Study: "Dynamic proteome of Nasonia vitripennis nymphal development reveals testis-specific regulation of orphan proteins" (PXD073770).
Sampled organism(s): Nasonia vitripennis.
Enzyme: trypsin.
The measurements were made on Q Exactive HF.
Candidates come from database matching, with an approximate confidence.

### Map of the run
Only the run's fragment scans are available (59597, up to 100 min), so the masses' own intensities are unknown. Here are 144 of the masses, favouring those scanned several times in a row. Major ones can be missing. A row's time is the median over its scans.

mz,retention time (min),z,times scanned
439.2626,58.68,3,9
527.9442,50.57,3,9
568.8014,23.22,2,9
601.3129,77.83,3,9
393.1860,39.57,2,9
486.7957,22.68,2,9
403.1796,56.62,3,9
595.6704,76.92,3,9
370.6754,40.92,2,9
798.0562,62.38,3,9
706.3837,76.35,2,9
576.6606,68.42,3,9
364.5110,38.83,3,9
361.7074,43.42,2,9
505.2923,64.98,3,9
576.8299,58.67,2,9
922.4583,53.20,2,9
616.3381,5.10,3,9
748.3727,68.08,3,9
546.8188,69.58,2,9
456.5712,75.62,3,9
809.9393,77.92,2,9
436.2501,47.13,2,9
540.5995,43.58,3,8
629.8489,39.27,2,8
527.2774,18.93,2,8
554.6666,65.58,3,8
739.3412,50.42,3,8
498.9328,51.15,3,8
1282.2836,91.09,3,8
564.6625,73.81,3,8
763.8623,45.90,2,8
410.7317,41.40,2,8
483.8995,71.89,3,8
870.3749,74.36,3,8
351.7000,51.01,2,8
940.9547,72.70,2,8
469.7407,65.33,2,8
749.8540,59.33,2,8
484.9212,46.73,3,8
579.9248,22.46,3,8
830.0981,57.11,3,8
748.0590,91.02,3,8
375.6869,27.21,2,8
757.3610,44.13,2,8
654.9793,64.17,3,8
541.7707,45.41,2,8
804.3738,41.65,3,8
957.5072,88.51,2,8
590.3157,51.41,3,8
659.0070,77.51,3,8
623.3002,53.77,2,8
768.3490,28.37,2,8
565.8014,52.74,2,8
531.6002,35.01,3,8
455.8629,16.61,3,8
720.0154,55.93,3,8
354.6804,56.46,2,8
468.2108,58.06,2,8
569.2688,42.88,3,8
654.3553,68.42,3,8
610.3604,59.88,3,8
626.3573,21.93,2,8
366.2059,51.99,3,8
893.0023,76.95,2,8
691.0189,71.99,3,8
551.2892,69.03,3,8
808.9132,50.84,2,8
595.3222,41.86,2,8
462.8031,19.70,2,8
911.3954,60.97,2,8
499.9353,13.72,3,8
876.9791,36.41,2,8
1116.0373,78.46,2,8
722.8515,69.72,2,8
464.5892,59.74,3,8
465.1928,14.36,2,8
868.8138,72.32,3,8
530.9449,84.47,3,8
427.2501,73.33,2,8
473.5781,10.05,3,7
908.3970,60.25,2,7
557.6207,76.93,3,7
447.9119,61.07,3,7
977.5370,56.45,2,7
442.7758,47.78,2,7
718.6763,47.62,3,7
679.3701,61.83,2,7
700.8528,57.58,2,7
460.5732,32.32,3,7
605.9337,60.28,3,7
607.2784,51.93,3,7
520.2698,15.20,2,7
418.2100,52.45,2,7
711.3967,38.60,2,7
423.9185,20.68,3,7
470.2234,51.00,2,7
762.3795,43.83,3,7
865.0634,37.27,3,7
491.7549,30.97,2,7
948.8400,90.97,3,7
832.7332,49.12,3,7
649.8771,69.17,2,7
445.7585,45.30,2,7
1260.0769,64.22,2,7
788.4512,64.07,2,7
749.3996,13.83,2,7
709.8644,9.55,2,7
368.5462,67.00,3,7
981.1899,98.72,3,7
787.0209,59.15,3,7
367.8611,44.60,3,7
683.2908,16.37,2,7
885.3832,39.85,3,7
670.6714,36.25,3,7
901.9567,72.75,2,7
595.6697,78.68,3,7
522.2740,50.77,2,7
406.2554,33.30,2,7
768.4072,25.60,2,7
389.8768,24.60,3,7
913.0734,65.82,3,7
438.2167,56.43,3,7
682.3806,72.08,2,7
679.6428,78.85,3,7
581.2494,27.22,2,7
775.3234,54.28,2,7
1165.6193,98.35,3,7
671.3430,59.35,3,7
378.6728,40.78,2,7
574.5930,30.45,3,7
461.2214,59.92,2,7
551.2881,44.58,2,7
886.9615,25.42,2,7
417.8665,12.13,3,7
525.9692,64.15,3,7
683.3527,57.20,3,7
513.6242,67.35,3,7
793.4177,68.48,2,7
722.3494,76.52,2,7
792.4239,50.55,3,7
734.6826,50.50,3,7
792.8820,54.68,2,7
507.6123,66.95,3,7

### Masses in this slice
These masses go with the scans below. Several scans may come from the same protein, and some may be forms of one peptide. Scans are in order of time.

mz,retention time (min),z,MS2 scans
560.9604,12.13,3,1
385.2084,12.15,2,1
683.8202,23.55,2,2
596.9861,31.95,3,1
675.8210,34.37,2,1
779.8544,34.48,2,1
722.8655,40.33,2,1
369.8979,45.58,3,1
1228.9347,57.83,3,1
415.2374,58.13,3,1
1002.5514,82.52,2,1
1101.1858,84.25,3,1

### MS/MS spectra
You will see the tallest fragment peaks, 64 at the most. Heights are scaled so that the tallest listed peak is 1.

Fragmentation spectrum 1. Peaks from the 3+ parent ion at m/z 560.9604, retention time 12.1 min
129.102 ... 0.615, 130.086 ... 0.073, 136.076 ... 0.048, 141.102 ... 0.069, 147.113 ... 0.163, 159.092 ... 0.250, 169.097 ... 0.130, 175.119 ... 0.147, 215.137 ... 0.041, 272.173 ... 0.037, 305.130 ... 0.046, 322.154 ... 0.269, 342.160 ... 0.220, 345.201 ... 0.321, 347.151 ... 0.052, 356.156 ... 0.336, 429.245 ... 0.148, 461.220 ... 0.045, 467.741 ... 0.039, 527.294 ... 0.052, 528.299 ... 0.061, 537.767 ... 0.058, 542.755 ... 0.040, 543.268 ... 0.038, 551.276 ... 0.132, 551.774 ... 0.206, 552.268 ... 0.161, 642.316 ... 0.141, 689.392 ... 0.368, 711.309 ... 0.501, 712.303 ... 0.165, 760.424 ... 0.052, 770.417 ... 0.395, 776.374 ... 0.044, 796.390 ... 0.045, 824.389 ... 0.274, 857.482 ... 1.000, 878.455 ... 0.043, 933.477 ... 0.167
Possible sequences:
1. KDGGESHIPAPTSTKR (good, 90%)
From: Dynactin subunit 1 (A0A7M7QIN3)
Interpreted peaks: 175.12 y1, 689.39 y6, 345.20 y6^2+, 760.42 y7, 857.48 y8, 429.25 y8^2+, 711.31 b7, 356.16 b7^2+, 824.39 b8, 461.22 b9^2+, 347.15 b7-H2O^2+, 796.39 a8, 141.10 internal PA-CO, 169.10 internal PA
Another precursor seems to contribute: WYKDGHSVK/2 at m/z 560.28, with 147.11 y1, 527.29 y5, 642.32 y6, 770.42 y7, 933.48 y8

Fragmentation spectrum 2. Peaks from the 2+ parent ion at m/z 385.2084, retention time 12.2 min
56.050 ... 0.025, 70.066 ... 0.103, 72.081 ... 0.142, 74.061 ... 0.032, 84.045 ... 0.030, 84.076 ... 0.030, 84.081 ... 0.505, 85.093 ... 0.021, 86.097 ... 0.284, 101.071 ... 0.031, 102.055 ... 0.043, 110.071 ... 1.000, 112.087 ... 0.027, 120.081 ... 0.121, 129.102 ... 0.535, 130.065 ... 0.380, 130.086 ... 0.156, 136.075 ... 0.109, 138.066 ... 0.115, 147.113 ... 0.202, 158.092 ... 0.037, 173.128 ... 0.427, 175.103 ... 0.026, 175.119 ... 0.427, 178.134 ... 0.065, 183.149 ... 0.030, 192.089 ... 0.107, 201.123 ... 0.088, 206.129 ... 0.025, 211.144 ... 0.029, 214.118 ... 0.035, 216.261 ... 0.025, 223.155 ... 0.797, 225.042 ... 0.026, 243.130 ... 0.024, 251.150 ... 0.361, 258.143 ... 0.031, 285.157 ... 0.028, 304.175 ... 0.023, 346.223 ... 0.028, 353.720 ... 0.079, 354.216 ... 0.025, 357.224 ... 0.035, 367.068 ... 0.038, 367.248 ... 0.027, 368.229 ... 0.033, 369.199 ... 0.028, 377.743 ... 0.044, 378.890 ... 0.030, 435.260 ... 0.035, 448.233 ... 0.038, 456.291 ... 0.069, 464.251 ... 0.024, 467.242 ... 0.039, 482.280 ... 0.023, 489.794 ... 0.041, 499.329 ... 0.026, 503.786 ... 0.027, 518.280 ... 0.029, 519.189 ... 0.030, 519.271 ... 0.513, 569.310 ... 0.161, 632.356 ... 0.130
Possible sequences:
1. HIAAAMR (good, 90%)
From: Dynactin subunit 1 (A0A7M7QIN3)
Interpreted peaks: 175.12 y1, 448.23 y4, 519.27 y5, 632.36 y6, 251.15 b2, 158.09 y1-NH3, 304.18 b3-H2O, 223.16 a2, 214.12 internal AAA, 86.10 imm L/I, 110.07 imm H, 112.09 imm R-NH3

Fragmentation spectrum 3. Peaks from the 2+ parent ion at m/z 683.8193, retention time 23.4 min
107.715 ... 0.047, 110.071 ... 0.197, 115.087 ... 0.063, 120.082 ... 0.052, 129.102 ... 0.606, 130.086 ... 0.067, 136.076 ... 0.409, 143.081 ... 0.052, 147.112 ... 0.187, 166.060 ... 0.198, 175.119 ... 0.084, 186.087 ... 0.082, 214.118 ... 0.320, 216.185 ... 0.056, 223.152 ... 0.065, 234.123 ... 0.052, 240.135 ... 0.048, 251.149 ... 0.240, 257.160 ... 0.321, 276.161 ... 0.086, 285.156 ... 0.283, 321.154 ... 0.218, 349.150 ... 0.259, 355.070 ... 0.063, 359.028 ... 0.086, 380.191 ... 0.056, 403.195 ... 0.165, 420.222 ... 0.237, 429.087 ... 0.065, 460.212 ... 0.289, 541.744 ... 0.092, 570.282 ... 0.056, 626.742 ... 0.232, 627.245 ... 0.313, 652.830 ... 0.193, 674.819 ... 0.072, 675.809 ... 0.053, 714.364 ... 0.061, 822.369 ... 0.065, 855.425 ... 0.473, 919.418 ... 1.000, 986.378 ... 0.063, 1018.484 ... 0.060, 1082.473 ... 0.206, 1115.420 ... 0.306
Possible sequences:
1. VGGAYPEM(ox)AAQEK (good, 90%)
From: Dynactin subunit 1 (A0A7M7QIN3)
Interpreted peaks: 147.11 y1, 822.37 y7, 919.42 y8, 460.21 y8^2+, 1082.47 y9, 541.74 y9^2+, 214.12 b3, 285.16 b4, 130.09 y1-NH3, 855.43 y8-CH4SO, 1018.48 y9-CH4SO, 129.10 a2, 257.16 a4, 674.82 prec-H2O^2+, 115.09 internal AA-CO, 143.08 internal AA, 186.09 internal GGA, 349.15 internal GGAY, 136.08 imm Y

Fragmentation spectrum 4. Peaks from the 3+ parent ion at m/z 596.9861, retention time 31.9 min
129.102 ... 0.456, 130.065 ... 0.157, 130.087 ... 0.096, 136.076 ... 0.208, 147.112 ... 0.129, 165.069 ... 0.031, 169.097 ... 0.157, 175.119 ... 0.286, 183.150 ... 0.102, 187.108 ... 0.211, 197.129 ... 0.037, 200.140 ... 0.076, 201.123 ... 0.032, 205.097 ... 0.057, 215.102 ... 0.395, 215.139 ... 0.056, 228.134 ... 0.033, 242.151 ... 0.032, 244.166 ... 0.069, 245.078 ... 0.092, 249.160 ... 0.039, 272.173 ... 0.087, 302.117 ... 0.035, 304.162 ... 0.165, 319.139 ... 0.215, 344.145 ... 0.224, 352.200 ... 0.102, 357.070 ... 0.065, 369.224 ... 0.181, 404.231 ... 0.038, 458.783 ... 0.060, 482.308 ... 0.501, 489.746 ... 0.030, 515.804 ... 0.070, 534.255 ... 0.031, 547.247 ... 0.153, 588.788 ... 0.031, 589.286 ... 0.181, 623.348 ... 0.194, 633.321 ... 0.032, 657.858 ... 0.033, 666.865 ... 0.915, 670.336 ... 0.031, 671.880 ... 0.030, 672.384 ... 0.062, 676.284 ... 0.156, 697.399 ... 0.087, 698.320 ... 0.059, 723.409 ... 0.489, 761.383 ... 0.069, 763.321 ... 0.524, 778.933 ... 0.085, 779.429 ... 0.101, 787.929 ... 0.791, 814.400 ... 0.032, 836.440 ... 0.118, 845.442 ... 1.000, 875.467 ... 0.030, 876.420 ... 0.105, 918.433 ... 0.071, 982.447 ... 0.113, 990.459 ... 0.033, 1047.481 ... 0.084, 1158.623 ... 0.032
Possible sequences:
1. VDELSSQVREETIKR (firm, 99%)
From: Dynactin subunit 1 (A0A7M7QIN3)
Interpreted peaks: 175.12 y1, 515.80 y8^2+, 623.35 y10^2+, 666.87 y11^2+, 723.41 y12^2+, 787.93 y13^2+, 845.44 y14^2+, 215.10 b2, 344.15 b3, 200.14 y3-NH3^2+, 657.86 y11-H2O^2+, 836.44 y14-H2O^2+, 187.11 a2, 197.13 internal TI-H2O, 201.12 internal LS, 215.14 internal TI, 228.13 internal QV, 245.08 internal DE

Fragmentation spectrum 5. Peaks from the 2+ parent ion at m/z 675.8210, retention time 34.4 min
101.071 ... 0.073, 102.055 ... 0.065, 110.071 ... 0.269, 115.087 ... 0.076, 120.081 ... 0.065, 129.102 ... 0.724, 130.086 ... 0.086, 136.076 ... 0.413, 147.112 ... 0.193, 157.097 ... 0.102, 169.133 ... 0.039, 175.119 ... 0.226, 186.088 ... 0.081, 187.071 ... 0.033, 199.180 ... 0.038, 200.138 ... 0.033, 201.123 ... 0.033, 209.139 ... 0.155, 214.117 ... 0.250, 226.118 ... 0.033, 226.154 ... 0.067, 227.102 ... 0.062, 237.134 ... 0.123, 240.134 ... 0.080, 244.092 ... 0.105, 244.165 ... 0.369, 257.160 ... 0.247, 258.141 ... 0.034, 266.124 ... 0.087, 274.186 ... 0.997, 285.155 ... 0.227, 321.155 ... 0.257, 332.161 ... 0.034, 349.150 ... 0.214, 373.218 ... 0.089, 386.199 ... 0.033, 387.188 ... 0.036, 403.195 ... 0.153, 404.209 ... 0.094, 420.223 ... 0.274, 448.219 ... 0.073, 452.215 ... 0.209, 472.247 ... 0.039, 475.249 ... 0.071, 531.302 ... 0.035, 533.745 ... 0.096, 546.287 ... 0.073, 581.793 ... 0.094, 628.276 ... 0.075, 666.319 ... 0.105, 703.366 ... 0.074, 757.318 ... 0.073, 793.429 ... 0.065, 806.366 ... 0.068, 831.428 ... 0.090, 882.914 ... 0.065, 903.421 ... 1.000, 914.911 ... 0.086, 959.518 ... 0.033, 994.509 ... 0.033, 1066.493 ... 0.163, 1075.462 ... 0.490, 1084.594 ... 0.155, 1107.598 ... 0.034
Against scan 3, the neutral mass is about 16.00 Da lighter. Shared peaks include that scan's b3, b4 and y1. Shifted by that mass, divided by the ion's charge: that scan's y7 to 806.37, y8 to 903.42, y8^2+ to 452.22, y9 to 1066.49, y9^2+ to 533.75.
Possible sequences:
1. VGGAYPEMAAQEK (firm, 99%)
From: Dynactin subunit 1 (A0A7M7QIN3)
Interpreted peaks: 147.11 y1, 404.21 y3, 475.25 y4, 546.29 y5, 806.37 y7, 903.42 y8, 452.22 y8^2+, 1066.49 y9, 533.75 y9^2+, 157.10 b2, 214.12 b3, 285.16 b4, 448.22 b5, 130.09 y1-NH3, 258.14 y2-H2O, 386.20 y3-H2O, 387.19 y3-NH3, 129.10 a2, 257.16 a4, 420.22 a5, 186.09 internal GGA, 332.16 internal AYP, 349.15 internal GGAY, 628.28 internal PEMAAQ, 101.07 imm Q, 102.06 imm E, 136.08 imm Y

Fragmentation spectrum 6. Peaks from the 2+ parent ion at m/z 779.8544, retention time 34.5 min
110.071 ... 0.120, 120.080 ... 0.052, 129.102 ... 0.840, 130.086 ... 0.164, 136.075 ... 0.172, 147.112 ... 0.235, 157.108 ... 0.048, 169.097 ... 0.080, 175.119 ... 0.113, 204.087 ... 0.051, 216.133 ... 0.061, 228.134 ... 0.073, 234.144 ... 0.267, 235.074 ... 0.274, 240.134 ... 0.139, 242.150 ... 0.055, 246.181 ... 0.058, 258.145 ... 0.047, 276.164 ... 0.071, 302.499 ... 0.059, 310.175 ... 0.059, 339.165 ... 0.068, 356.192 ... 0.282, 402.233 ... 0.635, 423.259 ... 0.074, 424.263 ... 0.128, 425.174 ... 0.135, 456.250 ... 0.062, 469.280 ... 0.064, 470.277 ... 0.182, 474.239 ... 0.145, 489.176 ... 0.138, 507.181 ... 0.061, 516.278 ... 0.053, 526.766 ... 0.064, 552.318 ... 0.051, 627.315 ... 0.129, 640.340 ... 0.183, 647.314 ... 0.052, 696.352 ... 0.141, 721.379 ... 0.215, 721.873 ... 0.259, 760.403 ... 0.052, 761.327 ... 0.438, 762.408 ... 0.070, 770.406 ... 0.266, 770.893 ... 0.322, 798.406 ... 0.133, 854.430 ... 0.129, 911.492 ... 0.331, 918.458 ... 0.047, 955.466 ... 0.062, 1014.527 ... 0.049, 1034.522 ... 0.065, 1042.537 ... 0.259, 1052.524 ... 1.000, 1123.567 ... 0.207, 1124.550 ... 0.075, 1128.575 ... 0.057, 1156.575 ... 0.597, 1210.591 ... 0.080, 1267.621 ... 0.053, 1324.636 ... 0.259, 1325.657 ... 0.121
Possible sequences:
1. M(ox)SGGSAPTGTSSFEVK (firm, 99%)
From: Dynactin subunit 1 (A0A7M7QIN3)
Interpreted peaks: 147.11 y1, 246.18 y2, 696.35 y6, 854.43 y8, 955.47 y9, 1052.52 y10, 526.77 y10^2+, 1123.57 y11, 1210.59 y12, 1267.62 y13, 1324.64 y14, 235.07 b2, 507.18 b6, 129.10 y1-H2O, 130.09 y1-NH3, 1034.52 y10-H2O, 489.18 b6-H2O, 120.08 imm F
Another precursor seems to contribute: RPISADSAIMNPASK/2 at m/z 779.40, with 234.14 y2, 402.23 y4, 516.28 y5, 640.34 b6, 647.31 y6, 760.40 y7, 798.41 b8, 911.49 b9, 1042.54 b10, 1156.58 b11

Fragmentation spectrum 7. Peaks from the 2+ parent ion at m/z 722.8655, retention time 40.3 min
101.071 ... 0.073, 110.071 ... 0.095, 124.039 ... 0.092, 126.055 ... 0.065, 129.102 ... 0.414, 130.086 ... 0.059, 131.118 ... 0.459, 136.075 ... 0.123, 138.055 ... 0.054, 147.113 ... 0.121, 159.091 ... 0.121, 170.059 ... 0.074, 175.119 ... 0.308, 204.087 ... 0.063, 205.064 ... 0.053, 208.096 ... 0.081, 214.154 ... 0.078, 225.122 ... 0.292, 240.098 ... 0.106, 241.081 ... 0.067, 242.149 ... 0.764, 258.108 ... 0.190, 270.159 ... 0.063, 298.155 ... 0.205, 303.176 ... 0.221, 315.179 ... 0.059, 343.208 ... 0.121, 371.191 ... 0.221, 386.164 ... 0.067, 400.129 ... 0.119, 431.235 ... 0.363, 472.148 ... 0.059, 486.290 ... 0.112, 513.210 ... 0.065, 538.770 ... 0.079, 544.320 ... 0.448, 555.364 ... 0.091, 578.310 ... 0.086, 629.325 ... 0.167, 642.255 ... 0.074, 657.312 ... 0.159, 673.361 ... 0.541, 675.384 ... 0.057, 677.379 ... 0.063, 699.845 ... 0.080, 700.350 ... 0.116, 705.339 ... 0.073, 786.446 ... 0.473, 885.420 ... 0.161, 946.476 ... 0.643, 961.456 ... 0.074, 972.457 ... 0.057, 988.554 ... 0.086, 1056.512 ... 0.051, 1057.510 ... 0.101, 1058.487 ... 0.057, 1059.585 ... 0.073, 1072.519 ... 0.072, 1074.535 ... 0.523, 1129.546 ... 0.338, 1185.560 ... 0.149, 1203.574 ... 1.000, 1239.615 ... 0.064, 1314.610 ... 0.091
Possible sequences:
1. LQEQC(cam)LELQQR (firm, 99%)
From: Dynactin subunit 1 (A0A7M7QIN3)
Interpreted peaks: 175.12 y1, 303.18 y2, 431.24 y3, 544.32 y4, 673.36 y5, 786.45 y6, 946.48 y7, 1074.54 y8, 1203.57 y9, 242.15 b2, 371.19 b3, 1057.51 y8-NH3, 1185.56 y9-H2O, 1314.61 y10-NH3, 657.31 y10-H2O^2+, 225.12 b2-NH3, 642.26 b5-NH3, 214.15 a2, 240.10 internal QE-H2O, 258.11 internal QE, 386.16 internal QEQ, 101.07 imm Q
Another precursor seems to contribute: WKGTDDADLVPAR/2 at m/z 722.37, with 315.18 b2, 343.21 y3, 555.36 y5, 1072.52 y10, 1129.55 y11

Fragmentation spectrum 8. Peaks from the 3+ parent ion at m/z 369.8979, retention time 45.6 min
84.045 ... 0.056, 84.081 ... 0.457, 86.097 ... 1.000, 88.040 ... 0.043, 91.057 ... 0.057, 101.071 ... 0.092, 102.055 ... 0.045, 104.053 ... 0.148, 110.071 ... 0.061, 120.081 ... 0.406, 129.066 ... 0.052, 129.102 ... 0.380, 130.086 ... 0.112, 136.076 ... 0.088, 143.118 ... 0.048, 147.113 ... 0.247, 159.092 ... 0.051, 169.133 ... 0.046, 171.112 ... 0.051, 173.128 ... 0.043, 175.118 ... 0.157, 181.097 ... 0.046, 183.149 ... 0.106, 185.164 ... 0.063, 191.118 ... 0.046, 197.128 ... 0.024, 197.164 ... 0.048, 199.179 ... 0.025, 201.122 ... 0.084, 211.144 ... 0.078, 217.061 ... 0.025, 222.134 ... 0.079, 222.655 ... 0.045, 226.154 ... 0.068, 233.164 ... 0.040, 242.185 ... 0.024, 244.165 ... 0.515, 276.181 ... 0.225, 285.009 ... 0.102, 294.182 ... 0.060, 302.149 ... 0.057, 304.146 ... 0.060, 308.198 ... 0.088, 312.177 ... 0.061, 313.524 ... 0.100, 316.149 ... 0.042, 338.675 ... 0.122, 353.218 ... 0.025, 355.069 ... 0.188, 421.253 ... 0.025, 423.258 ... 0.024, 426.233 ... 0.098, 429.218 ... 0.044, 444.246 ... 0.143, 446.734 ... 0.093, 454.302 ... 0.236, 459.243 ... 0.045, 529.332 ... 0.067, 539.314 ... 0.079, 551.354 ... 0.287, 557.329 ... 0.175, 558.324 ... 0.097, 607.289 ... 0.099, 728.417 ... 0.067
Possible sequences:
1. KLDSLPPLPK (firm, 99%)
From: Dynactin subunit 1 (A0A7M7QIN3)
Interpreted peaks: 147.11 y1, 244.17 y2, 454.30 y4, 551.35 y5, 276.18 y5^2+, 242.19 b2, 444.25 b4, 557.33 b5, 129.10 y1-H2O, 130.09 y1-NH3, 226.15 y2-H2O, 426.23 b4-H2O, 539.31 b5-H2O, 529.33 a5, 173.13 internal SL-CO, 183.15 internal LP-CO, 201.12 internal SL, 211.14 internal LP, 308.20 internal LPP, 316.15 internal LDS, 84.08 imm K-NH3, 86.10 imm L/I, 88.04 imm D

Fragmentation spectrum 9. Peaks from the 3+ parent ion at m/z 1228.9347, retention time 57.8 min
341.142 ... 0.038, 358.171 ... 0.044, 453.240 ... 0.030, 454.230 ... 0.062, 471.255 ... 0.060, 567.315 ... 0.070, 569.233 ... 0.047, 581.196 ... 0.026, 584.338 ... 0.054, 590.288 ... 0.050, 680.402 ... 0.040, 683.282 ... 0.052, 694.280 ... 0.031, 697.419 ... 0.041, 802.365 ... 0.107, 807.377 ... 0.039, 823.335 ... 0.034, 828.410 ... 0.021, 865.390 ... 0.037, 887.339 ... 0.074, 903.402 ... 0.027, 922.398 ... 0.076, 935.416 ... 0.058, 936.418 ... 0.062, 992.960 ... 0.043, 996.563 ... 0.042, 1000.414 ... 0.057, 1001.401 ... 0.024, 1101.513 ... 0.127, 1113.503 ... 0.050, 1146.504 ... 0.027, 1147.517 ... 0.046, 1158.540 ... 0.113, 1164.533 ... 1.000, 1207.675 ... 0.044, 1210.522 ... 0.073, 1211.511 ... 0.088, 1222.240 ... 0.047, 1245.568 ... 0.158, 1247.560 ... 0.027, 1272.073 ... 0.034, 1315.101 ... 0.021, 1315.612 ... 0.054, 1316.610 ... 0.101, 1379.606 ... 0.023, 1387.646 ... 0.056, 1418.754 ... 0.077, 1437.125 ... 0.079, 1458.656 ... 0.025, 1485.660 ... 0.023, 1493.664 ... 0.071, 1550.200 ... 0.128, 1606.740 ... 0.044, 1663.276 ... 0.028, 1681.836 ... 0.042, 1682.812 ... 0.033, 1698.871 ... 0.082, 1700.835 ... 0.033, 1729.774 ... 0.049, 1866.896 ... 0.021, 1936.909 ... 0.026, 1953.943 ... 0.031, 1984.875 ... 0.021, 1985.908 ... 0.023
Possible sequences:
1. QTQLILIDESGNRTEPASPSSAAASGPTTPDEAGASR picked at isotope +2 (firm, 99%)
From: Dynactin subunit 1 (A0A7M7QIN3)
Interpreted peaks: 590.29 y6, 802.37 y8, 903.40 y9, 1101.51 y11, 1158.54 y12, 1245.57 y13, 1316.61 y14, 1387.65 y15, 1458.66 y16, 1729.77 y19, 865.39 y19^2+, 992.96 y22^2+, 1315.10 y28^2+, 1379.61 y29^2+, 1437.13 y30^2+, 1493.66 y31^2+, 1550.20 y32^2+, 1606.74 y33^2+, 358.17 b3, 471.26 b4, 584.34 b5, 697.42 b6, 1698.87 b15, 935.42 y21-H2O^2+, 341.14 b3-NH3, 453.24 b4-H2O, 454.23 b4-NH3, 567.32 b5-NH3, 680.40 b6-NH3, 1681.84 b15-NH3, 1222.24 prec-H2O^3+, 1315.61 y28^2+ iso1

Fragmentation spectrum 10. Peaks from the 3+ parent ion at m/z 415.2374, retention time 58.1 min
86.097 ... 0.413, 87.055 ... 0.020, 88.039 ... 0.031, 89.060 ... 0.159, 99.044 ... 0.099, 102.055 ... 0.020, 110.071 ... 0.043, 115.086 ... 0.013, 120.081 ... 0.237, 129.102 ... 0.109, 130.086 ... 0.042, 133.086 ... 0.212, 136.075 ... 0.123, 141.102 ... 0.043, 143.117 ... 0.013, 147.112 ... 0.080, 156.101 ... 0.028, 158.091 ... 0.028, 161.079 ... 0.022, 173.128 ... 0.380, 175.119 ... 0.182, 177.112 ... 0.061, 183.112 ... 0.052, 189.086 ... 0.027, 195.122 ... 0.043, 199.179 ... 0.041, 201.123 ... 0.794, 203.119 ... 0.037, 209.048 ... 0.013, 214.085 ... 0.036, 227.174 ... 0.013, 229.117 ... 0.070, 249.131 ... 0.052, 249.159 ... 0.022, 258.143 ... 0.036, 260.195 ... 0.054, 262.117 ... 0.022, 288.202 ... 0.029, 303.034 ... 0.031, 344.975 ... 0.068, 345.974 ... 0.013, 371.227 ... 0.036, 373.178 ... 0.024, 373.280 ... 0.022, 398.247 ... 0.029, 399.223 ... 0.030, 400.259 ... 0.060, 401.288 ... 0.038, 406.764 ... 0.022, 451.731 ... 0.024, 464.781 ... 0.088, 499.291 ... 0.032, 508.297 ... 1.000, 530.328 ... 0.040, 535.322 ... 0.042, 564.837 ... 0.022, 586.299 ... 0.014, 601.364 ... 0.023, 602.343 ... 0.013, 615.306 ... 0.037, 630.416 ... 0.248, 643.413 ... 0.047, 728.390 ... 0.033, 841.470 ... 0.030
Possible sequences:
1. DLSERIEILR (firm, 99%)
From: Dynactin subunit 1 (A0A7M7QIN3)
Interpreted peaks: 175.12 y1, 288.20 y2, 401.29 y3, 530.33 y4, 643.41 y5, 400.26 y6^2+, 464.78 y7^2+, 508.30 y8^2+, 564.84 y9^2+, 229.12 b2, 158.09 y1-NH3, 499.29 y8-H2O^2+, 88.04 a1, 201.12 a2, 199.18 internal IL-CO, 227.17 internal IL, 86.10 imm L/I, 102.06 imm E

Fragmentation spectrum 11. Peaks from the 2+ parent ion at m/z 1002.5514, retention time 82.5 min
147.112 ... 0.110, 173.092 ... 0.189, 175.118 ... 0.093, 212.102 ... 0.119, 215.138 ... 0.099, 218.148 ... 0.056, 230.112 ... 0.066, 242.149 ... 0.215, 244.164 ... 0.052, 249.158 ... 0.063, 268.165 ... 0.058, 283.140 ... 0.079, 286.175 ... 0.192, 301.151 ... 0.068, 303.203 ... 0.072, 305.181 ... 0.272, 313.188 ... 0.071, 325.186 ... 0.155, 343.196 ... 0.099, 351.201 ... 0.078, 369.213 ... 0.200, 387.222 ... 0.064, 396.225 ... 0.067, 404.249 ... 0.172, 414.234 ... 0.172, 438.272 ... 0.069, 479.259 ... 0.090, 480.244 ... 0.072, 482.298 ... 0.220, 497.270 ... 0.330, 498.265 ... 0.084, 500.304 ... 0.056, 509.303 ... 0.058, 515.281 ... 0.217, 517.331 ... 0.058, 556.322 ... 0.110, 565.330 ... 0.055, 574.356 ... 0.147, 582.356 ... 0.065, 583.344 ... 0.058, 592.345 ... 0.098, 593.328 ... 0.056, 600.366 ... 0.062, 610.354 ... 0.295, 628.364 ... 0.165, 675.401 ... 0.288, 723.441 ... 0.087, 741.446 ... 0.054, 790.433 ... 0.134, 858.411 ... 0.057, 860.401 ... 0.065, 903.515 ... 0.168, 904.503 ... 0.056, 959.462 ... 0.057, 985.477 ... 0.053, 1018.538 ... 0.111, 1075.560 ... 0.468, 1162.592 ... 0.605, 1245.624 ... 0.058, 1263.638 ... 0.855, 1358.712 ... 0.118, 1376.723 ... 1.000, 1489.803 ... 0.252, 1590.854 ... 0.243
Possible sequences:
1. TALQTILTSGDLDTGLVSAK (firm, 99%)
From: Dynactin subunit 1 (A0A7M7QIN3)
Interpreted peaks: 147.11 y1, 218.15 y2, 305.18 y3, 404.25 y4, 517.33 y5, 574.36 y6, 675.40 y7, 790.43 y8, 903.52 y9, 1018.54 y10, 1075.56 y11, 1162.59 y12, 1263.64 y13, 1376.72 y14, 1489.80 y15, 1590.85 y16, 173.09 b2, 286.18 b3, 414.23 b4, 515.28 b5, 628.36 b6, 741.45 b7, 387.22 y4-NH3, 500.30 y5-NH3, 1245.62 y13-H2O, 1358.71 y14-H2O, 268.17 b3-H2O, 396.23 b4-H2O, 497.27 b5-H2O, 610.35 b6-H2O, 723.44 b7-H2O, 600.37 a6, 212.10 internal QT-H2O, 215.14 internal TI, 230.11 internal QT, 242.15 internal LQ, 313.19 internal ALQ, 325.19 internal LQT-H2O, 343.20 internal LQT

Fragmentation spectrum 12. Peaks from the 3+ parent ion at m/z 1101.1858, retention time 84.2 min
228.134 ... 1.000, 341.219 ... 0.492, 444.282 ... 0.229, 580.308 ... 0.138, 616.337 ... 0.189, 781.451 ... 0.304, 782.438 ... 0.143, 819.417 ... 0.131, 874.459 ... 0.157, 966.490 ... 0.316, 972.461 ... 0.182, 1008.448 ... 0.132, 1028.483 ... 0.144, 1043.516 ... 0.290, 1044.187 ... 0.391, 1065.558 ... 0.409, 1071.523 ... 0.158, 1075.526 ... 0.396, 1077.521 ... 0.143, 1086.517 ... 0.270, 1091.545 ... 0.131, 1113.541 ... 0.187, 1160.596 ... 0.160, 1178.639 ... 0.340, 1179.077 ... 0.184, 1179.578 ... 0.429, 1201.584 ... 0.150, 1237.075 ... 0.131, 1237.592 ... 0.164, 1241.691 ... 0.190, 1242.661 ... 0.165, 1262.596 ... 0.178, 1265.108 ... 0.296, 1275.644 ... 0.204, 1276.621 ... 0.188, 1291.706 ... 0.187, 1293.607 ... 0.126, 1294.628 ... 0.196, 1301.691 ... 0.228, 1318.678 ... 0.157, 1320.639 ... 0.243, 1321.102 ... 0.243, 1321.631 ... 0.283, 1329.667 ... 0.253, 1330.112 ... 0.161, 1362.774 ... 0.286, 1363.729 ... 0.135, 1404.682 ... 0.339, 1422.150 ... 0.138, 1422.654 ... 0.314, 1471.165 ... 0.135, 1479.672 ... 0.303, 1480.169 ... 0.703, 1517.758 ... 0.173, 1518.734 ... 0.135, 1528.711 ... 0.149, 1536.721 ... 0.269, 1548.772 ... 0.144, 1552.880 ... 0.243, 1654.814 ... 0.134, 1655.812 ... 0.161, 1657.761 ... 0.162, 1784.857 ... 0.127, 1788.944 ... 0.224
Possible sequences:
1. NLIDGEQ(deam)GDMGLLC(cam)QHIETVC(cam)EAVQNNLK picked at isotope +2 (fair, 70%)
2. NLIDGEQGDMGLLC(cam)QHIETVC(cam)EAVQNNLK picked at isotope +3 (speculative, 15%)
Either deamidation, or the instrument picked a heavier isotope.
From: Dynactin subunit 1 (A0A7M7QIN3)
Interpreted peaks for the first candidate: 616.34 y5, 1075.53 y9, 1275.64 y11, 1404.68 y12, 1517.76 y13, 1654.81 y14, 1028.48 y17^2+, 1113.54 y19^2+, 1179.08 y20^2+, 1265.11 y22^2+, 1422.65 y25^2+, 1480.17 y26^2+, 1536.72 y27^2+, 228.13 b2, 341.22 b3, 819.42 y14-NH3^2+, 1320.64 y23-H2O^2+, 1321.10 y23-NH3^2+, 1471.17 y26-H2O^2+, 1179.58 y20^2+ iso1, 1655.81 y14 iso1

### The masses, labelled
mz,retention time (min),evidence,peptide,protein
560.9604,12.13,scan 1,KDGGESHIPAPTSTKR,Dynactin subunit 1 (A0A7M7QIN3)
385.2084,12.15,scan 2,HIAAAMR,Dynactin subunit 1 (A0A7M7QIN3)
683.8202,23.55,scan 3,VGGAYPEM(ox)AAQEK,Dynactin subunit 1 (A0A7M7QIN3)
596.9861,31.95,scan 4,VDELSSQVREETIKR,Dynactin subunit 1 (A0A7M7QIN3)
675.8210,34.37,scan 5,VGGAYPEMAAQEK,Dynactin subunit 1 (A0A7M7QIN3)
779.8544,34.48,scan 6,M(ox)SGGSAPTGTSSFEVK,Dynactin subunit 1 (A0A7M7QIN3)
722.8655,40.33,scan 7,LQEQC(cam)LELQQR,Dynactin subunit 1 (A0A7M7QIN3)
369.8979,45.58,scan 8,KLDSLPPLPK,Dynactin subunit 1 (A0A7M7QIN3)
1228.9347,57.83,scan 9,QTQLILIDESGNRTEPASPSSAAASGPTTPDEAGASR picked at isotope +2,Dynactin subunit 1 (A0A7M7QIN3)
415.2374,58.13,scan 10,DLSERIEILR,Dynactin subunit 1 (A0A7M7QIN3)
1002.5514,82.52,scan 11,TALQTILTSGDLDTGLVSAK,Dynactin subunit 1 (A0A7M7QIN3)
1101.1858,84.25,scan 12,NLIDGEQ(deam)GDMGLLC(cam)QHIETVC(cam)EAVQNNLK picked at isotope +2 (uncertain),Dynactin subunit 1 (A0A7M7QIN3)

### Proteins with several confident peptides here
- Scans 1, 2, 3, 4, 5, 6, 7, 8, 9, 10, 11 and 12: 11 peptides of Dynactin subunit 1 (A0A7M7QIN3). These scans cover residues 67-103, 180-195, 269-278, 393-408, 574-584, 738-750, 823-851, 902-921, 1170-1179, 1253-1267 and 1284-1290 of its 1329 residues.